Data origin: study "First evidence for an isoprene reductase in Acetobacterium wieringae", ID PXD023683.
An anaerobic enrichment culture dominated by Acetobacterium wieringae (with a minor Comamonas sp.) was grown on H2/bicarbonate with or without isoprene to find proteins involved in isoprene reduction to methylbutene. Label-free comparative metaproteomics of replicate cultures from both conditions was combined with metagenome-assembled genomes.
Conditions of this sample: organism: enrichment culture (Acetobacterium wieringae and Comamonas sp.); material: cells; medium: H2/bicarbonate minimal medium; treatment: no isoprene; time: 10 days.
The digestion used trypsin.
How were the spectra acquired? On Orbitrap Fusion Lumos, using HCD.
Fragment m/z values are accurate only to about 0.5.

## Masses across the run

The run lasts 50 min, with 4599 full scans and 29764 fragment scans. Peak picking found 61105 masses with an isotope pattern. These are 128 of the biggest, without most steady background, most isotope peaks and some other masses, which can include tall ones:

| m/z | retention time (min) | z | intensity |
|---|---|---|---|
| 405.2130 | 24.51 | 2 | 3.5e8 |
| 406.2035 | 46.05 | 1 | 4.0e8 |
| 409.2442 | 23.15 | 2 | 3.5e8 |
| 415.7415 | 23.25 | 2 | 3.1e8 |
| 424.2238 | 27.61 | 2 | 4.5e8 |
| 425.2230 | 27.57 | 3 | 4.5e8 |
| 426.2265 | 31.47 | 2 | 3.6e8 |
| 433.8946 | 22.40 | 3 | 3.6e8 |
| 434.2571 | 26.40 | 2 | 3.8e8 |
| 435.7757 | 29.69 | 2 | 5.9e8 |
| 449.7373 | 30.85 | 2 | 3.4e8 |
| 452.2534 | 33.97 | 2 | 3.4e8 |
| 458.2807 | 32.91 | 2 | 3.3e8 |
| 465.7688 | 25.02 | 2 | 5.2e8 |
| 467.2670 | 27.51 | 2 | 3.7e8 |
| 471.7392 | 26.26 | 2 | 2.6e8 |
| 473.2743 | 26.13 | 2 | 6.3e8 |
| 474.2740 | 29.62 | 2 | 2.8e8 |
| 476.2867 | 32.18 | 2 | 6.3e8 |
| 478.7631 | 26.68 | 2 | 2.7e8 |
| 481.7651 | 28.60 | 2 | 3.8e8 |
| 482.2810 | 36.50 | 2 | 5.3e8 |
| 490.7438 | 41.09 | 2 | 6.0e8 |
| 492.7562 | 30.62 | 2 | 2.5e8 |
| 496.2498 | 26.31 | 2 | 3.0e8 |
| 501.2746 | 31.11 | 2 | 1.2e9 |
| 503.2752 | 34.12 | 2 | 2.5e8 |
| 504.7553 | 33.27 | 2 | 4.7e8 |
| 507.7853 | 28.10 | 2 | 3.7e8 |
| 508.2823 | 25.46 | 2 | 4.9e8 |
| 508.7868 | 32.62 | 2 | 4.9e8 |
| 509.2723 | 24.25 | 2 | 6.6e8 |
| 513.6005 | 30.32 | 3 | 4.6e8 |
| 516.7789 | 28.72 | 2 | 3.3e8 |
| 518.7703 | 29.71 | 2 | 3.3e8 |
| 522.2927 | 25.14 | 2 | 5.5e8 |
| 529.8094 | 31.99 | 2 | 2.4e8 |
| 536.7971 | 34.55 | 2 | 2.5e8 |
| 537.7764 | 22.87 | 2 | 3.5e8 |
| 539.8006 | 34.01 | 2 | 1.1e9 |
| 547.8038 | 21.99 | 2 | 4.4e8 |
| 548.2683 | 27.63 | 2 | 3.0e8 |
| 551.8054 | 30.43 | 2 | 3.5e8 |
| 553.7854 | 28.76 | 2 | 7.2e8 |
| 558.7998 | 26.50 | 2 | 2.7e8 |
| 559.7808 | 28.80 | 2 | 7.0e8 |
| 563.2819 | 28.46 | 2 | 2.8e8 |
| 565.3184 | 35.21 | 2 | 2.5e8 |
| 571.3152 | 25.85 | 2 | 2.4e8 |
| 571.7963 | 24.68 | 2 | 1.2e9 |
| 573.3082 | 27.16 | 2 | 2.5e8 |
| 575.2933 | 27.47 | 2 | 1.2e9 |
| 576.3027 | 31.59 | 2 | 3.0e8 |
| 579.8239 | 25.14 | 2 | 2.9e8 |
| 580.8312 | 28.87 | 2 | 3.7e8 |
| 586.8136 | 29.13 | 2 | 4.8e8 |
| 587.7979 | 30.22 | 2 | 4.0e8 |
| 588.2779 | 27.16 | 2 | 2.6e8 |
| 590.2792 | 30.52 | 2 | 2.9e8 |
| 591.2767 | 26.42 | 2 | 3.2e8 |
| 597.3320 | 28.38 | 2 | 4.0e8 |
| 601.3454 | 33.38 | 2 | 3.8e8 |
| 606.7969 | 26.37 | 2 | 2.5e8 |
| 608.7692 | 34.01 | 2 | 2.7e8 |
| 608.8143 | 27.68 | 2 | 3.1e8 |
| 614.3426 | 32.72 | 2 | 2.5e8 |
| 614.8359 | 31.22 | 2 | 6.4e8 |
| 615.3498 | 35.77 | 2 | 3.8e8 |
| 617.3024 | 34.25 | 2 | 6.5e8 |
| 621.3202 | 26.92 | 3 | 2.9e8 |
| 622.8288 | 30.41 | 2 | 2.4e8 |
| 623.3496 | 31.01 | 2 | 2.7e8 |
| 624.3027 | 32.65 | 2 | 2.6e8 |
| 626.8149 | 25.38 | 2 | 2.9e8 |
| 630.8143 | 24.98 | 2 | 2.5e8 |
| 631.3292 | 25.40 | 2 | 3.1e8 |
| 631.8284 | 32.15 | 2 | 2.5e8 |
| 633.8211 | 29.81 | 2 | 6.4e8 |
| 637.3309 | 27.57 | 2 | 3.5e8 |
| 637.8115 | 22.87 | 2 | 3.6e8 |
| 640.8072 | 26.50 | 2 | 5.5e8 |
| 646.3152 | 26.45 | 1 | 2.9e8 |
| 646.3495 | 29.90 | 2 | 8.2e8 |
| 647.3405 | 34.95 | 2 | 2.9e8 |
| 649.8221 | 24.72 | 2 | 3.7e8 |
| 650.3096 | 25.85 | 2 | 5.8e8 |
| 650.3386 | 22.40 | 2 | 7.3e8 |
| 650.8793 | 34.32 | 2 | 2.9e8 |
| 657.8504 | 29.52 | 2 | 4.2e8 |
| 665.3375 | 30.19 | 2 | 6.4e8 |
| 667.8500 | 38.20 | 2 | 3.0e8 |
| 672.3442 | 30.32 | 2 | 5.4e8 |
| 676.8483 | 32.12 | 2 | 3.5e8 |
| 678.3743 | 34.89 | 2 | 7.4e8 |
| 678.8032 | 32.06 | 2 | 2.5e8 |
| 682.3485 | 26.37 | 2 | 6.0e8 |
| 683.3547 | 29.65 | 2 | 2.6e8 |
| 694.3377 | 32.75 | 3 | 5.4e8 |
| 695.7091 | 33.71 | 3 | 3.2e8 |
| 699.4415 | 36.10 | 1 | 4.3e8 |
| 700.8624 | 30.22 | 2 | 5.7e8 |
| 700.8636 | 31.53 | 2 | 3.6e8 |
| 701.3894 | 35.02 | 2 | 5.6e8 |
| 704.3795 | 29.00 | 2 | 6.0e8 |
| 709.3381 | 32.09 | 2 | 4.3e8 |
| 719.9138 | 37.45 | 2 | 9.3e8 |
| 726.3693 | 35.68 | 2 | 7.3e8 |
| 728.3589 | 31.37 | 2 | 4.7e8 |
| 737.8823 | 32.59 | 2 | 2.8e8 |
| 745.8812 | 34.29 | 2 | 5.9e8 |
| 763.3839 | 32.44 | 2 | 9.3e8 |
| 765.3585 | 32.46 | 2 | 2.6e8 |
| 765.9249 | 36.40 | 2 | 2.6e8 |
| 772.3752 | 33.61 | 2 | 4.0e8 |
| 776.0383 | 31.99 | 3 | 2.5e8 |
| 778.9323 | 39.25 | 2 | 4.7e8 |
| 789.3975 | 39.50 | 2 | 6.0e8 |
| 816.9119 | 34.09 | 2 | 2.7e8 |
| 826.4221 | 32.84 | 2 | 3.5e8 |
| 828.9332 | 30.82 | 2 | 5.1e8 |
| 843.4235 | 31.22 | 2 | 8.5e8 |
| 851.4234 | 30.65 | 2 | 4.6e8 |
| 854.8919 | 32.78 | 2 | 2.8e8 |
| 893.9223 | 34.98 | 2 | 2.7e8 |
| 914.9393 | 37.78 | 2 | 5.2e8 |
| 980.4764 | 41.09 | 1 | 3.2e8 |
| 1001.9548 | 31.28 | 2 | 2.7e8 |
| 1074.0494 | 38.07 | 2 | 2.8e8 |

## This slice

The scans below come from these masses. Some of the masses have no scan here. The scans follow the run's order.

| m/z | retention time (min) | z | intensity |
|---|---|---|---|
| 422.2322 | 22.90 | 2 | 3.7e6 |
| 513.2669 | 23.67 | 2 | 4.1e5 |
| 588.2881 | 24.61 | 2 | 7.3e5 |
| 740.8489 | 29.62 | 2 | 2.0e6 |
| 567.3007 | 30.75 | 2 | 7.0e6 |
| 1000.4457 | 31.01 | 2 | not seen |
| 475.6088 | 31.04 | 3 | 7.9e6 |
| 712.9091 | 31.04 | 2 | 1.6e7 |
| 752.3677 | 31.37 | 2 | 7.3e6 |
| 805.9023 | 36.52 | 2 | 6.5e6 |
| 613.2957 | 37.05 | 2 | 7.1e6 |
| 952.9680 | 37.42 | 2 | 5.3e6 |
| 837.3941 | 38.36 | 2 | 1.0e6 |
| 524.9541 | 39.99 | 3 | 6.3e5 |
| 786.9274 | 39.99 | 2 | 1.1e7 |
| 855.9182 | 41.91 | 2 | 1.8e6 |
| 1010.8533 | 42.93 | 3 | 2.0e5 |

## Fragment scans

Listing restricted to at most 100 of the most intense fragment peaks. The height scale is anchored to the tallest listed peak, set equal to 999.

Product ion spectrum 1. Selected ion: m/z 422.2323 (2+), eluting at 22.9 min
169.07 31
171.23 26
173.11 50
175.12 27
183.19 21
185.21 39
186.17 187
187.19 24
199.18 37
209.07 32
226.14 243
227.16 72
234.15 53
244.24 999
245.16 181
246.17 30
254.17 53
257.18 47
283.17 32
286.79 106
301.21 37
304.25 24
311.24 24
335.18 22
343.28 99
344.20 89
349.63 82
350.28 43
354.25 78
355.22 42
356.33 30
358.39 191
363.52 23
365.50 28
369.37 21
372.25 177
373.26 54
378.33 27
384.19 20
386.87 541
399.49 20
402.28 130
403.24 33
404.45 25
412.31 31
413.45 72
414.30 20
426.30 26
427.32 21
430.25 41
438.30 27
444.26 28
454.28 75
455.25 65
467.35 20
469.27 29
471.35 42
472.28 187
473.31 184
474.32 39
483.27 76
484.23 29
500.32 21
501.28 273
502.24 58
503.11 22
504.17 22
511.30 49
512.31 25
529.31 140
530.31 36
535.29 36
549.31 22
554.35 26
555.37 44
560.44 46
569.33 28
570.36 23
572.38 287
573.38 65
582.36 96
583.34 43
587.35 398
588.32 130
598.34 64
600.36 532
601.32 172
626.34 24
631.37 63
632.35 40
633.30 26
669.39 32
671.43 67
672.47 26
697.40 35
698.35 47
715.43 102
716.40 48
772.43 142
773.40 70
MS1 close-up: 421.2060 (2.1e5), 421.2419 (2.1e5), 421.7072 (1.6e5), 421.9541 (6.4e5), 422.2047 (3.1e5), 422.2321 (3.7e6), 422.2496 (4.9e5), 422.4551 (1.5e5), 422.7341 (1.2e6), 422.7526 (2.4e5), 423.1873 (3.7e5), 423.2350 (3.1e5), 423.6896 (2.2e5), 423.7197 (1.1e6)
Explained peaks: 244.24 (y2) | 343.28 (y3) | 472.28 (y4) | 587.35 (y5) | 715.43 (y6) | 358.39 (y6++) | 772.43 (y7) | 386.87 (y7++) | 257.18 (b3) | 372.25 (b4) | 501.28 (b5) | 600.36 (b6) | 226.14 (y2-H2O) | 454.28 (y4-H2O) | 569.33 (y5-H2O) | 354.25 (b4-H2O) | 483.27 (b5-H2O) | 582.36 (b6-H2O) | 572.38 (a6) | 373.26 (b4 iso1) | 502.24 (b5 iso1) | 588.32 (y5 iso1) | 601.32 (b6 iso1) | 716.40 (y6 iso1) | 773.40 (y7 iso1)
Peptide candidates:
- AGKDEVPK [high]

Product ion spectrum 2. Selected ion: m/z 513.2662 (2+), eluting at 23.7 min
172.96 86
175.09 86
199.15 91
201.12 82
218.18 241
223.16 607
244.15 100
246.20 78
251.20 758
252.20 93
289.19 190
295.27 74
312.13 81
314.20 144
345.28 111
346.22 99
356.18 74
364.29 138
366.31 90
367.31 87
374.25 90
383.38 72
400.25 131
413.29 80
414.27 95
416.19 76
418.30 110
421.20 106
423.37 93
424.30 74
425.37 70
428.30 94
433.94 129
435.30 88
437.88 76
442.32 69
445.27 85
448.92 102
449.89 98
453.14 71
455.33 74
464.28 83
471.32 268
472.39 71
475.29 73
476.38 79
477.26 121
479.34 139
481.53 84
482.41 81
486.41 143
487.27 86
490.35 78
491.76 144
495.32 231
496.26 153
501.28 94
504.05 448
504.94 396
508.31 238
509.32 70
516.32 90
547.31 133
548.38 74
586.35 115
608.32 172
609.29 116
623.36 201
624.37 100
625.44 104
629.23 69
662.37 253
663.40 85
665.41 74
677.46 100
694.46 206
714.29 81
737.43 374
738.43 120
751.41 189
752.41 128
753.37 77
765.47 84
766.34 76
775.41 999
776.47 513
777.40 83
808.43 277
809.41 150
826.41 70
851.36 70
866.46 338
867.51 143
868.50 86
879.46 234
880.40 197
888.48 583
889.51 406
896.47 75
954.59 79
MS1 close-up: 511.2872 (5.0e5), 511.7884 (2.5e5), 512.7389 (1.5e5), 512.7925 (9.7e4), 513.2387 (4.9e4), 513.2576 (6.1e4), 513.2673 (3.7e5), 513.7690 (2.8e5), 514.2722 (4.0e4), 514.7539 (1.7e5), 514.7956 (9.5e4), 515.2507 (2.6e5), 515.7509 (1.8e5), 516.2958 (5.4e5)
Explained peaks: 218.18 (y2) | 289.19 (y3) | 418.30 (y4) | 547.31 (y5) | 662.37 (y6) | 775.41 (y7) | 888.48 (y8) | 251.20 (b2) | 364.29 (b3) | 479.34 (b4) | 608.32 (b5) | 737.43 (b6) | 808.43 (b7) | 879.46 (b8) | 400.25 (y4-H2O) | 223.16 (a2) | 504.05 (precursor-H2O++) | 663.40 (y6 iso1) | 738.43 (b6 iso1) | 776.47 (y7 iso1) | 809.41 (b7 iso1) | 889.51 (y8 iso1)
Peptide candidates:
- HLIDEEAAK [high]

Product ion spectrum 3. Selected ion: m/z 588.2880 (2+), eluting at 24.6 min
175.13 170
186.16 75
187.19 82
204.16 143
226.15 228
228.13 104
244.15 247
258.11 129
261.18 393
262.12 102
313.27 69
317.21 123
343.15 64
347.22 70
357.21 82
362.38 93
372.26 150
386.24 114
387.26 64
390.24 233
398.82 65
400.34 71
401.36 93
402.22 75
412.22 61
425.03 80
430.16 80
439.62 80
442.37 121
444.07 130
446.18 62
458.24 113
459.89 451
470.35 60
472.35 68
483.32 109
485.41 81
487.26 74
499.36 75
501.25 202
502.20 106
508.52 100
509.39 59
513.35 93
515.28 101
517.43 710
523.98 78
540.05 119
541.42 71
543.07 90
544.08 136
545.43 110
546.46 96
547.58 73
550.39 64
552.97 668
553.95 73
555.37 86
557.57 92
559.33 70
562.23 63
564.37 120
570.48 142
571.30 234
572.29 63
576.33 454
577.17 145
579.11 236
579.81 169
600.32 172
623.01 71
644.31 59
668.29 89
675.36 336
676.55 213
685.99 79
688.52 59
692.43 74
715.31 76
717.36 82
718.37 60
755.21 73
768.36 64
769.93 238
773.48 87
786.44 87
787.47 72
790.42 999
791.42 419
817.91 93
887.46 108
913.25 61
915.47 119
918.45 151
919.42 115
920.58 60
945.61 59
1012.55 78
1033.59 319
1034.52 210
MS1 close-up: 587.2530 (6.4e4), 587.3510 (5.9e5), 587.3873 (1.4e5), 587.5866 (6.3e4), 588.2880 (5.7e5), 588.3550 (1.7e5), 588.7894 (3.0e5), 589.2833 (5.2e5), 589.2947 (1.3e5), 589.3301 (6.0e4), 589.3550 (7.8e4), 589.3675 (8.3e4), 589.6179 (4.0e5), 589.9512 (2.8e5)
Explained peaks: 204.16 (y2) | 261.18 (y3) | 390.24 (y4) | 576.33 (y5) | 675.36 (y6) | 790.42 (y7) | 918.45 (y8) | 459.89 (y8++) | 552.97 (y10++) | 258.11 (b3) | 386.24 (b4) | 501.25 (b5) | 600.32 (b6) | 786.44 (b7) | 915.47 (b8) | 186.16 (y2-H2O) | 244.15 (y3-NH3) | 559.33 (y5-NH3) | 483.32 (b5-H2O) | 768.36 (b7-H2O) | 1012.55 (b10-NH3) | 887.46 (a8) | 577.17 (y5 iso1) | 791.42 (y7 iso1)
Peptide candidates:
- AEGKDVWEGGK [fairly high]

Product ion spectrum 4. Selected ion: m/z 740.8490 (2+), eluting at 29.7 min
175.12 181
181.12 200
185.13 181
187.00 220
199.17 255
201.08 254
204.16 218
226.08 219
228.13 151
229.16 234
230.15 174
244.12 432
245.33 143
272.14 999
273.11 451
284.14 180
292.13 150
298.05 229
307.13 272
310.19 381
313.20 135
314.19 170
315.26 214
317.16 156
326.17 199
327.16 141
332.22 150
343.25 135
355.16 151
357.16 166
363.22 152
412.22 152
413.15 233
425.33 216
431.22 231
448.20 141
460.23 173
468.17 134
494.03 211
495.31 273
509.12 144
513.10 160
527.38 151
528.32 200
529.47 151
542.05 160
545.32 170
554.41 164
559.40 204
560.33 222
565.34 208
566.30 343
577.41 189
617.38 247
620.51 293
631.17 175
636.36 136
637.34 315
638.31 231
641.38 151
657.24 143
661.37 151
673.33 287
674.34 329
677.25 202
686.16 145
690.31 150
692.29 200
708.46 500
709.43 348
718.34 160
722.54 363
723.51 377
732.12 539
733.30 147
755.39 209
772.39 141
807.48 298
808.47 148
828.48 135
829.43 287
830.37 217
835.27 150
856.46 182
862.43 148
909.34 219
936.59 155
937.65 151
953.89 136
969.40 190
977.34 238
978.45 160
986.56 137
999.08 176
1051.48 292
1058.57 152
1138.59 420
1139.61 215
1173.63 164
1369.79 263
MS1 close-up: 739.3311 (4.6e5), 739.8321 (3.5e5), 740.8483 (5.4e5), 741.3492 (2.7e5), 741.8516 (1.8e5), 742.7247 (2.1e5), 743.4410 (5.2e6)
Explained peaks: 204.16 (y2) | 332.22 (y3) | 495.31 (y4) | 566.30 (y5) | 637.34 (y6) | 708.46 (y7) | 807.48 (y8) | 936.59 (y9) | 1051.48 (y10) | 1138.59 (y11) | 244.12 (b2) | 343.25 (b3) | 545.32 (b5) | 674.34 (b6) | 986.56 (b10) | 314.19 (y3-H2O) | 226.08 (b2-H2O) | 326.17 (b3-NH3) | 412.22 (b4-H2O) | 413.15 (b4-NH3) | 528.32 (b5-NH3) | 657.24 (b6-NH3) | 755.39 (b7-H2O) | 315.26 (a3 or y3-NH3) | 732.12 (precursor-H2O++) | 808.47 (y8 iso1) | 1139.61 (y11 iso1)
Peptide candidates:
- QDVSDEVAAAYQGK [high]

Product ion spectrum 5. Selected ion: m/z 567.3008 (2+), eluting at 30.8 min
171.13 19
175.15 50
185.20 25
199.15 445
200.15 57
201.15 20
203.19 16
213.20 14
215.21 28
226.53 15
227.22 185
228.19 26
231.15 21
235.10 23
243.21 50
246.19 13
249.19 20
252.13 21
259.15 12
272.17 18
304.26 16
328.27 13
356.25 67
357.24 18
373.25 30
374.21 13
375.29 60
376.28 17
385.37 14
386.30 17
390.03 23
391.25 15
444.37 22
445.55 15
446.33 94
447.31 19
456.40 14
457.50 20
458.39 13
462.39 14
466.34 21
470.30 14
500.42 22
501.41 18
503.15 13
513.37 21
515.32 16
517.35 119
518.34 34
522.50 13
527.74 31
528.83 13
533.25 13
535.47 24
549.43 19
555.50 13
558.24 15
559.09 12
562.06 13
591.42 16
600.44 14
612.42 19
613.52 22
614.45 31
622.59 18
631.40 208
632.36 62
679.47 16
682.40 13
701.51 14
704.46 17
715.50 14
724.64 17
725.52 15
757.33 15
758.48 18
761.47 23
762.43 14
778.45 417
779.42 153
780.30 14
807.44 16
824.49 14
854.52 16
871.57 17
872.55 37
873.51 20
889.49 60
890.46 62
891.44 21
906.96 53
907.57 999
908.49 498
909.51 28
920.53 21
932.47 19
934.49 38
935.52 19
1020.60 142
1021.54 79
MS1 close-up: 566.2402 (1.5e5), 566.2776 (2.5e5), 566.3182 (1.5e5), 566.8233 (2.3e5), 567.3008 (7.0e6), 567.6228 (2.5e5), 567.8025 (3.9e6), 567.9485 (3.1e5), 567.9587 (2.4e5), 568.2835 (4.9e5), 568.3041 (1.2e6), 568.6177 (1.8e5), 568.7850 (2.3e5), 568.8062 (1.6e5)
Explained peaks: 175.15 (y1) | 375.29 (y3) | 446.33 (y4) | 517.35 (y5) | 631.40 (y6) | 778.45 (y7) | 907.57 (y8) | 1020.60 (y9) | 227.22 (b2) | 356.25 (b3) | 500.42 (y5-NH3) | 614.45 (y6-NH3) | 761.47 (y7-NH3) | 889.49 (y8-H2O) | 890.46 (y8-NH3) | 199.15 (a2) | 376.28 (y3 iso1) | 447.31 (y4 iso1) | 518.34 (y5 iso1) | 632.36 (y6 iso1) | 762.43 (y7-NH3 iso1) | 779.42 (y7 iso1) | 891.44 (y8-NH3 iso1) | 908.49 (y8 iso1) | 1021.54 (y9 iso1)
Peptide candidates:
- IIEFNAAAER [high]

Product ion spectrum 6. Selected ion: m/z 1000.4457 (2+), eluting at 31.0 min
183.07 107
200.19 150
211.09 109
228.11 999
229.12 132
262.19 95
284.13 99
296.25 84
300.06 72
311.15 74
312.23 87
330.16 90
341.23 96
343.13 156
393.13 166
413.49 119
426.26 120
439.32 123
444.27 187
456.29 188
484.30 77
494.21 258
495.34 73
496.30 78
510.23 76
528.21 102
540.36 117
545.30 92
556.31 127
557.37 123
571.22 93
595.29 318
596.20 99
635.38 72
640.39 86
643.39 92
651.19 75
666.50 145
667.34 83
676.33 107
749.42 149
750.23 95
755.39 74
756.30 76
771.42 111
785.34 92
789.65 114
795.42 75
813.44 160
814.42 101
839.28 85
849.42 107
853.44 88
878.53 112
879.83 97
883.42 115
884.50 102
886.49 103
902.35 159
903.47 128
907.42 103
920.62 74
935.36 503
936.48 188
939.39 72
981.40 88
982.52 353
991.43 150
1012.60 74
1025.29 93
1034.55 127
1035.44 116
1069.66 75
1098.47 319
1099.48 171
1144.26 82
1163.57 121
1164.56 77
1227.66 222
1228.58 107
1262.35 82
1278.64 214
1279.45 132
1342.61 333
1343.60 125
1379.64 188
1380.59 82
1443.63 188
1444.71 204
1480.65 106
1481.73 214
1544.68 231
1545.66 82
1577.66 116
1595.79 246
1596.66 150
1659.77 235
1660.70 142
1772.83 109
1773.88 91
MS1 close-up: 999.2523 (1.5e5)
Explained peaks: 262.19 (y2) | 393.13 (y3) | 494.21 (y4) | 595.29 (y5) | 813.44 (y7) | 1098.47 (y10) | 1227.66 (y11) | 1342.61 (y12) | 1443.63 (y13) | 1544.68 (y14) | 1659.77 (y15) | 1772.83 (y16) | 228.11 (b2) | 341.23 (b3) | 456.29 (b4) | 557.37 (b5) | 902.35 (b8) | 795.42 (y7-H2O) | 981.40 (y9-H2O) | 211.09 (b2-NH3) | 439.32 (b4-NH3) | 540.36 (b5-NH3) | 640.39 (b6-H2O) | 755.39 (b7-H2O) | 756.30 (b7-NH3) | 200.19 (a2) | 991.43 (precursor-H2O++) | 495.34 (y4 iso1) | 596.20 (y5 iso1) | 814.42 (y7 iso1) | 1099.48 (y10 iso1) | 1228.58 (y11 iso1) | 1343.60 (y12 iso1) | 1444.71 (y13 iso1) | 1545.66 (y14 iso1) | 1660.70 (y15 iso1) | 1773.88 (y16 iso1)
Peptide candidates:
- LNIDTTDEVGEM(ox)ATTMDK [high]

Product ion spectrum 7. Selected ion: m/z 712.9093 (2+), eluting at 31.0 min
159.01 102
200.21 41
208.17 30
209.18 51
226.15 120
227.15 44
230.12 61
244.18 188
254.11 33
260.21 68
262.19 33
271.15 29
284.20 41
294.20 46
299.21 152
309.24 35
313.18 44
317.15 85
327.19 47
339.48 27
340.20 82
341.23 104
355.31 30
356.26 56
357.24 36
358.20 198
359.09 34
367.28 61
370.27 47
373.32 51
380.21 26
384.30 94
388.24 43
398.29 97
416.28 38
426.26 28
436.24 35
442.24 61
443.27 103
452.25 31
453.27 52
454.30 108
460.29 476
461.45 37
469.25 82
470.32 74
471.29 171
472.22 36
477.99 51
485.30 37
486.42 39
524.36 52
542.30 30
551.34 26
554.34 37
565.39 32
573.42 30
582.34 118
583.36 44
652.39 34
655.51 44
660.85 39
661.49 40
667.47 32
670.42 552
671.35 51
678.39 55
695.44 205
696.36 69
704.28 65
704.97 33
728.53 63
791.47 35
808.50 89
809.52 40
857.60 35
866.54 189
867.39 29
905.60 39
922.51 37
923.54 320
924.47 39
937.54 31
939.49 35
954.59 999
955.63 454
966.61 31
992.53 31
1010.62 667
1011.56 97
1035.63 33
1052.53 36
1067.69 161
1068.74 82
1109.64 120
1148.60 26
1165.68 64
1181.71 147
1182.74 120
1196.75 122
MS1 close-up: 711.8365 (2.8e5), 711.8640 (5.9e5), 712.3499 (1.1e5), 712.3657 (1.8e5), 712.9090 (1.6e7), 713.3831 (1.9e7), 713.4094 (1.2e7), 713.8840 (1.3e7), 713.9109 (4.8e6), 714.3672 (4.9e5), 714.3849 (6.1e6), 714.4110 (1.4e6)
Explained peaks: 260.21 (y2) | 373.32 (y3) | 486.42 (y4) | 728.53 (y6) | 857.60 (y7) | 954.59 (y8) | 1067.69 (y9) | 1181.71 (y10) | 244.18 (b2) | 358.20 (b3) | 471.29 (b4) | 939.49 (b8) | 1052.53 (b9) | 1165.68 (b10) | 355.31 (y3-H2O) | 356.26 (y3-NH3) | 937.54 (y8-NH3) | 582.34 (y10-H2O++) | 226.15 (b2-H2O) | 340.20 (b3-H2O) | 341.23 (b3-NH3) | 453.27 (b4-H2O) | 454.30 (b4-NH3) | 551.34 (b5-NH3) | 922.51 (b8-NH3) | 1035.63 (b9-NH3) | 1148.60 (b10-NH3) | 443.27 (a4) | 359.09 (b3 iso1) | 472.22 (b4 iso1) | 955.63 (y8 iso1) | 1068.74 (y9 iso1) | 1182.74 (y10 iso1)
Peptide candidates:
- DKNLPENQLLIK [high]

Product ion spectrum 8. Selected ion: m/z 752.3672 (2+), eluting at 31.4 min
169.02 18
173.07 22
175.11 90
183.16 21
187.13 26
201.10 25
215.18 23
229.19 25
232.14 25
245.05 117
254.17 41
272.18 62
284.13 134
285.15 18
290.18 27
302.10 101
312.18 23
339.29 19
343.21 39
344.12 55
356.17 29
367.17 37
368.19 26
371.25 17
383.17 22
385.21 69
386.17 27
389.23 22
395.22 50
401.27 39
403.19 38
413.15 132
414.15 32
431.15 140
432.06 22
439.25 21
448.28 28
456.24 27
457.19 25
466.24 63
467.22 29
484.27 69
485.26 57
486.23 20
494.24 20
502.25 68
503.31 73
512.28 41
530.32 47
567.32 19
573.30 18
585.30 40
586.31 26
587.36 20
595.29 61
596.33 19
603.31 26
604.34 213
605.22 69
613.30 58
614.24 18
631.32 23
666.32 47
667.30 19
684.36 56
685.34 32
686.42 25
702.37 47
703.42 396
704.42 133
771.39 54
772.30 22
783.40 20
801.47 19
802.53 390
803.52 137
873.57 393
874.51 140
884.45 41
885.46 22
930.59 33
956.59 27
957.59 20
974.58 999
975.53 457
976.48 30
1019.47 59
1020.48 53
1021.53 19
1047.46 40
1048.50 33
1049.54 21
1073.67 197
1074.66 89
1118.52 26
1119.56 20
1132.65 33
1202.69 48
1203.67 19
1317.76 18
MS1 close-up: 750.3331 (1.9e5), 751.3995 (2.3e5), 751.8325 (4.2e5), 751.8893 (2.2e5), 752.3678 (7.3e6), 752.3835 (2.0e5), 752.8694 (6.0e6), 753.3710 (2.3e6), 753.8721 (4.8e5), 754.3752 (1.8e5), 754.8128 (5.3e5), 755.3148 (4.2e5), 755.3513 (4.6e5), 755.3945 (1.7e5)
Explained peaks: 175.11 (y1) | 290.18 (y2) | 389.23 (y3) | 503.31 (y4) | 604.34 (y5) | 703.42 (y6) | 802.53 (y7) | 873.57 (y8) | 974.58 (y9) | 1073.67 (y10) | 1202.69 (y11) | 187.13 (b2) | 302.10 (b3) | 431.15 (b4) | 530.32 (b5) | 631.32 (b6) | 702.37 (b7) | 801.47 (b8) | 272.18 (y2-H2O) | 956.59 (y9-H2O) | 284.13 (b3-H2O) | 413.15 (b4-H2O) | 512.28 (b5-H2O) | 613.30 (b6-H2O) | 684.36 (b7-H2O) | 783.40 (b8-H2O) | 403.19 (a4) | 502.25 (a5) | 603.31 (a6) | 414.15 (b4-H2O iso1) | 432.06 (b4 iso1) | 605.22 (y5 iso1) | 614.24 (b6-H2O iso1) | 704.42 (y6 iso1) | 803.52 (y7 iso1) | 874.51 (y8 iso1) | 975.53 (y9 iso1) | 1074.66 (y10 iso1) | 1203.67 (y11 iso1)
Peptide candidates:
- EGDEVTAVVTNVDR [high]

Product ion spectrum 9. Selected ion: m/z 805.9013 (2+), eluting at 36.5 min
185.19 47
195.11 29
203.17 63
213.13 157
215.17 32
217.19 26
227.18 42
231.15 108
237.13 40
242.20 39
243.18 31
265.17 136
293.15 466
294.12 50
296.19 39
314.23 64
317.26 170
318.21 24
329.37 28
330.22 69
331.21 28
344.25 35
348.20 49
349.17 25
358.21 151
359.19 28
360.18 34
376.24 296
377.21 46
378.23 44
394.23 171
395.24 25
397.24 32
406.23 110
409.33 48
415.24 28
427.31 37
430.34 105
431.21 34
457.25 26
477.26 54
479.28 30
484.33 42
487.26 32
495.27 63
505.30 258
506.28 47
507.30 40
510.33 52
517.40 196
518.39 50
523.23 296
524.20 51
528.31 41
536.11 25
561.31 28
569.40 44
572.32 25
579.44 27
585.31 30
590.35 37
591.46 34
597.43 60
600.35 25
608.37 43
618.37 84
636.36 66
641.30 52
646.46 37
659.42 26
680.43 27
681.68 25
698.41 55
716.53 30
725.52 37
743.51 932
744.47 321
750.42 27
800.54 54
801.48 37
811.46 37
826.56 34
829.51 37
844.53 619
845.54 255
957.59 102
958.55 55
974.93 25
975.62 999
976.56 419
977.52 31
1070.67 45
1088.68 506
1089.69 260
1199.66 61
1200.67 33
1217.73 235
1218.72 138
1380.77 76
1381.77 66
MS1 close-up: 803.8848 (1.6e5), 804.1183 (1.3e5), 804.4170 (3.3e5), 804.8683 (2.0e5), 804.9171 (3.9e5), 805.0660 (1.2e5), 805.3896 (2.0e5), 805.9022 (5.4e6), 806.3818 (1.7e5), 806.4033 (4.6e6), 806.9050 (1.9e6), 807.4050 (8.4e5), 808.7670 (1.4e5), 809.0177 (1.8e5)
Explained peaks: 317.26 (y3) | 430.34 (y4) | 517.40 (y5) | 646.46 (y6) | 743.51 (y7) | 844.53 (y8) | 975.62 (y9) | 1088.68 (y10) | 1217.73 (y11) | 1380.77 (y12) | 231.15 (b2) | 394.23 (b3) | 523.23 (b4) | 636.36 (b5) | 242.20 (y2-H2O) | 725.52 (y7-H2O) | 826.56 (y8-H2O) | 957.59 (y9-H2O) | 1070.67 (y10-H2O) | 1199.66 (y11-H2O) | 213.13 (b2-H2O) | 376.24 (b3-H2O) | 505.30 (b4-H2O) | 618.37 (b5-H2O) | 203.17 (a2) | 495.27 (a4) | 608.37 (a5) | 395.24 (b3 iso1) | 431.21 (y4 iso1) | 518.39 (y5 iso1) | 524.20 (b4 iso1) | 744.47 (y7 iso1) | 845.54 (y8 iso1) | 976.56 (y9 iso1) | 1089.69 (y10 iso1) | 1218.72 (y11 iso1) | 1381.77 (y12 iso1)
Peptide candidates:
- ETYEIMTPESIGLK [high]

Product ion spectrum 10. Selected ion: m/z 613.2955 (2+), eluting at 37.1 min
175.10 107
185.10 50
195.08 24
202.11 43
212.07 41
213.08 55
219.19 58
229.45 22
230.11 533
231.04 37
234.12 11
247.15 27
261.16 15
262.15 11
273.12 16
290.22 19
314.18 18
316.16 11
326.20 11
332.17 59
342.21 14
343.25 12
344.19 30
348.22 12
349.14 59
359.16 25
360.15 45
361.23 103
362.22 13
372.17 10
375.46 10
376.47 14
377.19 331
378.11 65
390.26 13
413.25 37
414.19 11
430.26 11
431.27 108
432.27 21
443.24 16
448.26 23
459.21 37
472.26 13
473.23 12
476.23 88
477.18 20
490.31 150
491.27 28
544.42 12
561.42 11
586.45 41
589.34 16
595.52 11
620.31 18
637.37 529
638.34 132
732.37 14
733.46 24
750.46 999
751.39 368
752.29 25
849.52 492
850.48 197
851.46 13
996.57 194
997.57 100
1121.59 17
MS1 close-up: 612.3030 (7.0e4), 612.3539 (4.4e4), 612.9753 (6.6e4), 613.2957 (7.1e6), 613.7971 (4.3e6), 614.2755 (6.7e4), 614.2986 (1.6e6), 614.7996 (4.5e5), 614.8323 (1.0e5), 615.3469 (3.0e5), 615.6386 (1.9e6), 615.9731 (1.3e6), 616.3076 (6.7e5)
Explained peaks: 175.10 (y1) | 290.22 (y2) | 361.23 (y3) | 490.31 (y4) | 637.37 (y5) | 750.46 (y6) | 849.52 (y7) | 996.57 (y8) | 230.11 (b2) | 377.19 (b3) | 476.23 (b4) | 344.19 (y3-NH3) | 733.46 (y6-NH3) | 212.07 (b2-H2O) | 213.08 (b2-NH3) | 359.16 (b3-H2O) | 360.15 (b3-NH3) | 459.21 (b4-NH3) | 202.11 (a2) | 349.14 (a3) | 448.26 (a4) | 362.22 (y3 iso1) | 378.11 (b3 iso1) | 477.18 (b4 iso1) | 491.27 (y4 iso1) | 638.34 (y5 iso1) | 751.39 (y6 iso1) | 850.48 (y7 iso1) | 997.57 (y8 iso1)
Peptide candidates:
- DNFVLFEADR [high]

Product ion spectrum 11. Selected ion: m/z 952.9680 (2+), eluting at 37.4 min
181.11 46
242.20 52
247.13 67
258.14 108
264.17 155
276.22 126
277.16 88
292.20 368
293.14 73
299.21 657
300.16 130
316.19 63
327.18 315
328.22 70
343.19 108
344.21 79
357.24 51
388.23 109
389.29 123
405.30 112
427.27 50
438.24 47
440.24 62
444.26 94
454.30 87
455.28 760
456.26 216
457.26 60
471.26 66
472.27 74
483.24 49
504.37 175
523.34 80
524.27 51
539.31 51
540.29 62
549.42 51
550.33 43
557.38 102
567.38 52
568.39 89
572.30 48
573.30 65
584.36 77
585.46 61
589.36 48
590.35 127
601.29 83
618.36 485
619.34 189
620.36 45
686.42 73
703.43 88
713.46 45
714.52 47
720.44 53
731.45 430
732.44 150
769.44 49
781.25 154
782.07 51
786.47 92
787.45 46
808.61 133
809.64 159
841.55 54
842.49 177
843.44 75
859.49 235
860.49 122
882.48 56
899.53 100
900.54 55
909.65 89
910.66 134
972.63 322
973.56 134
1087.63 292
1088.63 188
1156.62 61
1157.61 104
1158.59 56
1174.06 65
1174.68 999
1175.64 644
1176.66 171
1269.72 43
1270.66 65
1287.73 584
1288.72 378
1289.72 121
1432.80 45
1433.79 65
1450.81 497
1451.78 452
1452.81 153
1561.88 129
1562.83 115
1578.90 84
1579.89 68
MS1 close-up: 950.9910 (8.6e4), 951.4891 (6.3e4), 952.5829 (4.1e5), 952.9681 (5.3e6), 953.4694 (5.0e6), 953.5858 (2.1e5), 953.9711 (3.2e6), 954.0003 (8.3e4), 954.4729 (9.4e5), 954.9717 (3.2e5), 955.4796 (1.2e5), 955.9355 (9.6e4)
Explained peaks: 276.22 (y2) | 389.29 (y3) | 504.37 (y4) | 859.49 (y7) | 972.63 (y8) | 1087.63 (y9) | 1174.68 (y10) | 1287.73 (y11) | 1450.81 (y12) | 1578.90 (y13) | 327.18 (b2) | 455.28 (b3) | 258.14 (y2-H2O) | 841.55 (y7-H2O) | 842.49 (y7-NH3) | 1432.80 (y12-H2O) | 1433.79 (y12-NH3) | 1561.88 (y13-NH3) | 438.24 (b3-NH3) | 601.29 (b4-NH3) | 299.21 (a2) | 427.27 (a3) | 590.35 (a4) | 703.43 (a5) | 618.36 (y5 or b4) | 731.45 (y6 or b5) | 1157.61 (b9-NH3 or y10-NH3) | 456.26 (b3 iso1) | 843.44 (y7-NH3 iso1) | 860.49 (y7 iso1) | 973.56 (y8 iso1) | 1088.63 (y9 iso1) | 1175.64 (y10 iso1) | 1288.72 (y11 iso1) | 1451.78 (y12 iso1) | 1562.83 (y13-NH3 iso1) | 1579.89 (y13 iso1)
Peptide candidates:
- YYQYLSDLQLNDIEK [high]

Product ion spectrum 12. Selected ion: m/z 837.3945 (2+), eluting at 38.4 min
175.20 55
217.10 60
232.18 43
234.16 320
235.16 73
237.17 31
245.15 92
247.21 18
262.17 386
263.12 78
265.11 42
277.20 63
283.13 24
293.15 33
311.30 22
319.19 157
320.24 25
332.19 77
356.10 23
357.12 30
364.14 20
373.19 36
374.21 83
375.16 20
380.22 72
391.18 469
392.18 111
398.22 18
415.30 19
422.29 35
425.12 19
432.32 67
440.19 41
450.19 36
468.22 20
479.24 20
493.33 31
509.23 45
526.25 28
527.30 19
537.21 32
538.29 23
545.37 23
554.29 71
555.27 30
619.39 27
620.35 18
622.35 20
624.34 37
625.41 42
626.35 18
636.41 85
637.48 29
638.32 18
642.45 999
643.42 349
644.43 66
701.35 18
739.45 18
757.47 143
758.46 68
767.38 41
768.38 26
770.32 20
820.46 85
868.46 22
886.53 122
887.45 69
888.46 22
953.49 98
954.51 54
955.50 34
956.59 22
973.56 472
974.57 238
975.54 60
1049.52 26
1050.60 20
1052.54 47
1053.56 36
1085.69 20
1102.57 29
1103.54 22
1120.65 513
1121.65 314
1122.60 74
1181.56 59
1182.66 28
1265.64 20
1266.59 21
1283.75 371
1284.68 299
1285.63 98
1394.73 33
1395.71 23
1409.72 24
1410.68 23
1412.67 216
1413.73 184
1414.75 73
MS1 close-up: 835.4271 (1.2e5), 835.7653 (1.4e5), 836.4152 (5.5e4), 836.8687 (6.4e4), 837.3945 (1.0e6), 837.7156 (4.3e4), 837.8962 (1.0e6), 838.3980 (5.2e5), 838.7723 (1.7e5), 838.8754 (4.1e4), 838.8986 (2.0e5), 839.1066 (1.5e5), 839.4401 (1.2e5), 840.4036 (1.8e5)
Explained peaks: 175.20 (y1) | 232.18 (y2) | 319.19 (y3) | 432.32 (y4) | 545.37 (y5) | 642.45 (y6) | 757.47 (y7) | 886.53 (y8) | 973.56 (y9) | 1120.65 (y10) | 1283.75 (y11) | 1412.67 (y12) | 262.17 (b2) | 391.18 (b3) | 554.29 (b4) | 701.35 (b5) | 624.34 (y6-H2O) | 625.41 (y6-NH3) | 739.45 (y7-H2O) | 868.46 (y8-H2O) | 1102.57 (y10-H2O) | 1265.64 (y11-H2O) | 1266.59 (y11-NH3) | 1394.73 (y12-H2O) | 245.15 (b2-NH3) | 373.19 (b3-H2O) | 374.21 (b3-NH3) | 537.21 (b4-NH3) | 770.32 (b6-H2O) | 234.16 (a2) | 526.25 (a4) | 375.16 (b3-NH3 iso1) | 392.18 (b3 iso1) | 555.27 (b4 iso1) | 626.35 (y6-NH3 iso1) | 643.42 (y6 iso1) | 758.46 (y7 iso1) | 887.45 (y8 iso1) | 974.57 (y9 iso1) | 1121.65 (y10 iso1) | 1284.68 (y11 iso1) | 1413.73 (y12 iso1)
Peptide candidates:
- NFEYFSEDPLLSGR [high]

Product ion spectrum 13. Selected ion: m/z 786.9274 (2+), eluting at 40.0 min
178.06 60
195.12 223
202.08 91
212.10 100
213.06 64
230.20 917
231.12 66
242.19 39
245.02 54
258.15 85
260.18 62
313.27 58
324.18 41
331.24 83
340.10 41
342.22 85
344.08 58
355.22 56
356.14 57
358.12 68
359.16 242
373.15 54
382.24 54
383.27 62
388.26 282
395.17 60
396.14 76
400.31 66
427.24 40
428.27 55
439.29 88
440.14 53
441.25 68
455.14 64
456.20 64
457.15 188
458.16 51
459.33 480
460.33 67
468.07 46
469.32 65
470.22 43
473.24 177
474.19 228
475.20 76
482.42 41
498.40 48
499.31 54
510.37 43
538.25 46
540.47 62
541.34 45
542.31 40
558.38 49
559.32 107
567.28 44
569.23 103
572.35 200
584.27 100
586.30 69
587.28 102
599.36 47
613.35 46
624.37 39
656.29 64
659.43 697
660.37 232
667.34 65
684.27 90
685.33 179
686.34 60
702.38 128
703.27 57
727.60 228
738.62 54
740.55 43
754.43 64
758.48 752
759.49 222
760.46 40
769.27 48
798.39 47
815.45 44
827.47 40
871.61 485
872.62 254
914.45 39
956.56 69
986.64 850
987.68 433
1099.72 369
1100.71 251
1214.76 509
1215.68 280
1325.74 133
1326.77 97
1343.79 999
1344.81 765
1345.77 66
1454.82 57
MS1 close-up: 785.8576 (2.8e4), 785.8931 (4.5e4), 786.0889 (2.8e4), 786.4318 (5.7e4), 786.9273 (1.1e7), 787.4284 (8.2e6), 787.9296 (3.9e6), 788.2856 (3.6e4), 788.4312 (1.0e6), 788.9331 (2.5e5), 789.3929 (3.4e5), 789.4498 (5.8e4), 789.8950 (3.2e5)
Explained peaks: 260.18 (y2) | 388.26 (y4) | 459.33 (y5) | 572.35 (y6) | 659.43 (y7) | 758.48 (y8) | 871.61 (y9) | 986.64 (y10) | 1099.72 (y11) | 1214.76 (y12) | 1343.79 (y13) | 230.20 (b2) | 359.16 (b3) | 474.19 (b4) | 587.28 (b5) | 702.38 (b6) | 815.45 (b7) | 914.45 (b8) | 242.19 (y2-H2O) | 313.27 (y3-H2O) | 441.25 (y5-H2O) | 740.55 (y8-H2O) | 1325.74 (y13-H2O) | 1454.82 (y14-NH3) | 727.60 (y14-H2O++) | 212.10 (b2-H2O) | 342.22 (b3-NH3) | 457.15 (b4-NH3) | 569.23 (b5-H2O) | 684.27 (b6-H2O) | 685.33 (b6-NH3) | 798.39 (b7-NH3) | 202.08 (a2) | 559.32 (a5) | 331.24 (y3 or a3) | 458.16 (b4-NH3 iso1) | 460.33 (y5 iso1) | 475.20 (b4 iso1) | 660.37 (y7 iso1) | 686.34 (b6-NH3 iso1) | 703.27 (b6 iso1) | 759.49 (y8 iso1) | 872.62 (y9 iso1) | 987.68 (y10 iso1) | 1100.71 (y11 iso1) | 1215.68 (y12 iso1) | 1344.81 (y13 iso1)
Peptide candidates:
- TQEDLDIVSLAGALK [high]

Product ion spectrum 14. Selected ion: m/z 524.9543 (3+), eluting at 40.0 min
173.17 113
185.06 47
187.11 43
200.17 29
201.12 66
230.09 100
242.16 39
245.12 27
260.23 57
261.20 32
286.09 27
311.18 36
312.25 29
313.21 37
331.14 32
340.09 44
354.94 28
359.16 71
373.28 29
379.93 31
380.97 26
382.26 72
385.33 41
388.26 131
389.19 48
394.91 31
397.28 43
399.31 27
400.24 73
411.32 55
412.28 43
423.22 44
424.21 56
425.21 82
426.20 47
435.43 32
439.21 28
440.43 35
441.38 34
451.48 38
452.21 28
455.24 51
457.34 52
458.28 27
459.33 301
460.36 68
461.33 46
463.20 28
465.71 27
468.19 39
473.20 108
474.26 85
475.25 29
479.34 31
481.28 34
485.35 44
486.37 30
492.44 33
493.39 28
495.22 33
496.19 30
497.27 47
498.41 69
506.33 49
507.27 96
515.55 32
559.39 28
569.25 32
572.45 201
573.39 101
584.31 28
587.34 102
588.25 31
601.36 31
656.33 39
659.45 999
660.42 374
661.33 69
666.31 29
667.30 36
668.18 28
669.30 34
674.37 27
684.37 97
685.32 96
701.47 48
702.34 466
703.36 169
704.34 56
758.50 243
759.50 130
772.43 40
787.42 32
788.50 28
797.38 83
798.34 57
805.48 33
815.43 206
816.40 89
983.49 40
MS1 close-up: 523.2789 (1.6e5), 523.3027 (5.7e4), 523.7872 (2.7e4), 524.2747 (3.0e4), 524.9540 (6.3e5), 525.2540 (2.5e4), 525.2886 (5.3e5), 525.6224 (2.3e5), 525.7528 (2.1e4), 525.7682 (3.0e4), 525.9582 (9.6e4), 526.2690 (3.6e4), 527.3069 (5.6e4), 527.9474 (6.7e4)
The same neutral mass as scan 13, in a different charge state and at about the same time. Shared peaks include scan 13's b6, b7, y2, y4, y5, y6, y7 and y8.
Explained peaks: 260.23 (y2) | 388.26 (y4) | 459.33 (y5) | 572.45 (y6) | 659.45 (y7) | 758.50 (y8) | 230.09 (b2) | 359.16 (b3) | 587.34 (b5) | 702.34 (b6) | 815.43 (b7) | 569.25 (b5-H2O) | 684.37 (b6-H2O) | 797.38 (b7-H2O) | 389.19 (y4 iso1) | 460.36 (y5 iso1) | 573.39 (y6 iso1) | 588.25 (b5 iso1) | 660.42 (y7 iso1) | 703.36 (b6 iso1) | 759.50 (y8 iso1) | 816.40 (b7 iso1)
Peptide candidates:
- TQEDLDIVSLAGALK [high]

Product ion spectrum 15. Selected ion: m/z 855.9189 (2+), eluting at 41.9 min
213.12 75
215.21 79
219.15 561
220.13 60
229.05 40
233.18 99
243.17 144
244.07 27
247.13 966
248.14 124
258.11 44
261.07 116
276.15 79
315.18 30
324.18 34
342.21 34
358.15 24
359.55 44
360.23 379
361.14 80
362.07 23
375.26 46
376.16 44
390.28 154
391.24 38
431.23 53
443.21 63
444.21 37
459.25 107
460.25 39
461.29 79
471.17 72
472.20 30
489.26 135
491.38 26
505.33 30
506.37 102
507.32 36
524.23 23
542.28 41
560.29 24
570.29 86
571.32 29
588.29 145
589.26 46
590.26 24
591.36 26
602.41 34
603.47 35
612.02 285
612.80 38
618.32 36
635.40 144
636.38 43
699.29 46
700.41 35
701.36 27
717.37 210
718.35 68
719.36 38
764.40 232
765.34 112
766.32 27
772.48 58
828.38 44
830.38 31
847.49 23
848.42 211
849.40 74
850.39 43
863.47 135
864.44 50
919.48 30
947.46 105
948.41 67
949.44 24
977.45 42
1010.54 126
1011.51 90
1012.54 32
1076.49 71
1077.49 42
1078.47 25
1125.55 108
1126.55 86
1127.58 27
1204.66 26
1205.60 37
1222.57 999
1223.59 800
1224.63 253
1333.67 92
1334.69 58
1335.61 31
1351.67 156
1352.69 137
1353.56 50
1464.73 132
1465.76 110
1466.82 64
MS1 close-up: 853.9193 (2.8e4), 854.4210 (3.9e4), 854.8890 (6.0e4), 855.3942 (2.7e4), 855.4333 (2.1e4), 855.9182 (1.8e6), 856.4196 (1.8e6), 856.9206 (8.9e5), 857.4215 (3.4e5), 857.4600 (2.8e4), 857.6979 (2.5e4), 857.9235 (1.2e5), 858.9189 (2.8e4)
Explained peaks: 276.15 (y2) | 375.26 (y3) | 506.37 (y4) | 635.40 (y5) | 764.40 (y6) | 863.47 (y7) | 1010.54 (y8) | 1125.55 (y9) | 1222.57 (y10) | 612.02 (y10++) | 1351.67 (y11) | 1464.73 (y12) | 247.13 (b2) | 360.23 (b3) | 489.26 (b4) | 701.36 (b6) | 848.42 (b7) | 947.46 (b8) | 1076.49 (b9) | 258.11 (y2-H2O) | 358.15 (y3-NH3) | 618.32 (y5-NH3) | 1204.66 (y10-H2O) | 1333.67 (y11-H2O) | 342.21 (b3-H2O) | 830.38 (b7-H2O) | 219.15 (a2) | 461.29 (a4) | 919.48 (a8) | 361.14 (b3 iso1) | 507.32 (y4 iso1) | 636.38 (y5 iso1) | 765.34 (y6 iso1) | 849.40 (b7 iso1) | 864.44 (y7 iso1) | 948.41 (b8 iso1) | 1011.51 (y8 iso1) | 1077.49 (b9 iso1) | 1126.55 (y9 iso1) | 1223.59 (y10 iso1) | 1352.69 (y11 iso1) | 1465.76 (y12 iso1)
Peptide candidates:
- VFLEPDFVEEMVEK [high]

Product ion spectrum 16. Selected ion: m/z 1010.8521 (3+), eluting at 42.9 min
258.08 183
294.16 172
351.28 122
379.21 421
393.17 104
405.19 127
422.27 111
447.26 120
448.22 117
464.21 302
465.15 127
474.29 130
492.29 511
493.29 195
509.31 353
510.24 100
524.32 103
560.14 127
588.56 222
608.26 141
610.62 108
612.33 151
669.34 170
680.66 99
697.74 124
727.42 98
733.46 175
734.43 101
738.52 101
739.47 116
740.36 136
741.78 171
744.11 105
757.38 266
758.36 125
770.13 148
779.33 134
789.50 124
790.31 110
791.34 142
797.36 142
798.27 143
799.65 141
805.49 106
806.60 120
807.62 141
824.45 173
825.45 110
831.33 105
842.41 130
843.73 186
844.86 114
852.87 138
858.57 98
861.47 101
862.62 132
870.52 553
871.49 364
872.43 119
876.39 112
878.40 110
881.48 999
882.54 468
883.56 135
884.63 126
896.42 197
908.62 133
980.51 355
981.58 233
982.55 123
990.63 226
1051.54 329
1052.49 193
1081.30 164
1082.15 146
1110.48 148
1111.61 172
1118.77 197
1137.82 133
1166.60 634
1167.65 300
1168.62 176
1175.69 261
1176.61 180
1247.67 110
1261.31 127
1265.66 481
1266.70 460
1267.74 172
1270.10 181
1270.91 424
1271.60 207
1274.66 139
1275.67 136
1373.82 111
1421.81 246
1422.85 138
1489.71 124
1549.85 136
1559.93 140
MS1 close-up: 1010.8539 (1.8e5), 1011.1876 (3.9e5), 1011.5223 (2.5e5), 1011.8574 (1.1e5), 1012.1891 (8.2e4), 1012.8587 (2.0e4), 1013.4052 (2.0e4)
Explained peaks: 294.16 (y2) | 422.27 (y3) | 509.31 (y4) | 608.26 (y5) | 824.45 (y7) | 881.48 (y8) | 980.51 (y9) | 1051.54 (y10) | 1166.60 (y11) | 1265.66 (y12) | 1421.81 (y14) | 1549.85 (y16) | 1081.30 (y23++) | 1137.82 (y24++) | 1270.10 (y27++) | 258.08 (b3) | 492.29 (b5) | 757.38 (b8) | 379.21 (b8++) | 870.52 (b9) | 1111.61 (b12) | 770.13 (b17++) | 805.49 (b18++) | 990.63 (b22++) | 1247.67 (y12-H2O) | 474.29 (b5-H2O) | 493.29 (b5 iso1) | 510.24 (y4 iso1) | 758.36 (b8 iso1) | 825.45 (y7 iso1) | 871.49 (b9 iso1) | 882.54 (y8 iso1) | 981.58 (y9 iso1) | 1052.49 (y10 iso1) | 1167.65 (y11 iso1) | 1266.70 (y12 iso1) | 1422.85 (y14 iso1)
Peptide candidates:
- SGLYAPPALPSGLGAEGAGVVDAVGSEVSQFK [high]

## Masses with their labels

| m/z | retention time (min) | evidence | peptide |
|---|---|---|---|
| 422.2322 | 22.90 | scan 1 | AGKDEVPK |
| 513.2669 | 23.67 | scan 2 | HLIDEEAAK |
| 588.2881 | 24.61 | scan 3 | AEGKDVWEGGK |
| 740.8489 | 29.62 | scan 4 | QDVSDEVAAAYQGK |
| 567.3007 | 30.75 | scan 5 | IIEFNAAAER |
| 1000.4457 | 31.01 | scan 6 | LNIDTTDEVGEM(ox)ATTMDK |
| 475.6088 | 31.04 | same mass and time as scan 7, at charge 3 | DKNLPENQLLIK |
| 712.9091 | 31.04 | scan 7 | DKNLPENQLLIK |
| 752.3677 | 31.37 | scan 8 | EGDEVTAVVTNVDR |
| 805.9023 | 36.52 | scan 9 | ETYEIMTPESIGLK |
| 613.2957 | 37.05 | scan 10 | DNFVLFEADR |
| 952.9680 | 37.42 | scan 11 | YYQYLSDLQLNDIEK |
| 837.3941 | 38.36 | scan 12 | NFEYFSEDPLLSGR |
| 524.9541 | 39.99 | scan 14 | TQEDLDIVSLAGALK |
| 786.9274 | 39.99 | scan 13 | TQEDLDIVSLAGALK |
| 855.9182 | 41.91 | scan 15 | VFLEPDFVEEMVEK |
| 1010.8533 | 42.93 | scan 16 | SGLYAPPALPSGLGAEGAGVVDAVGSEVSQFK |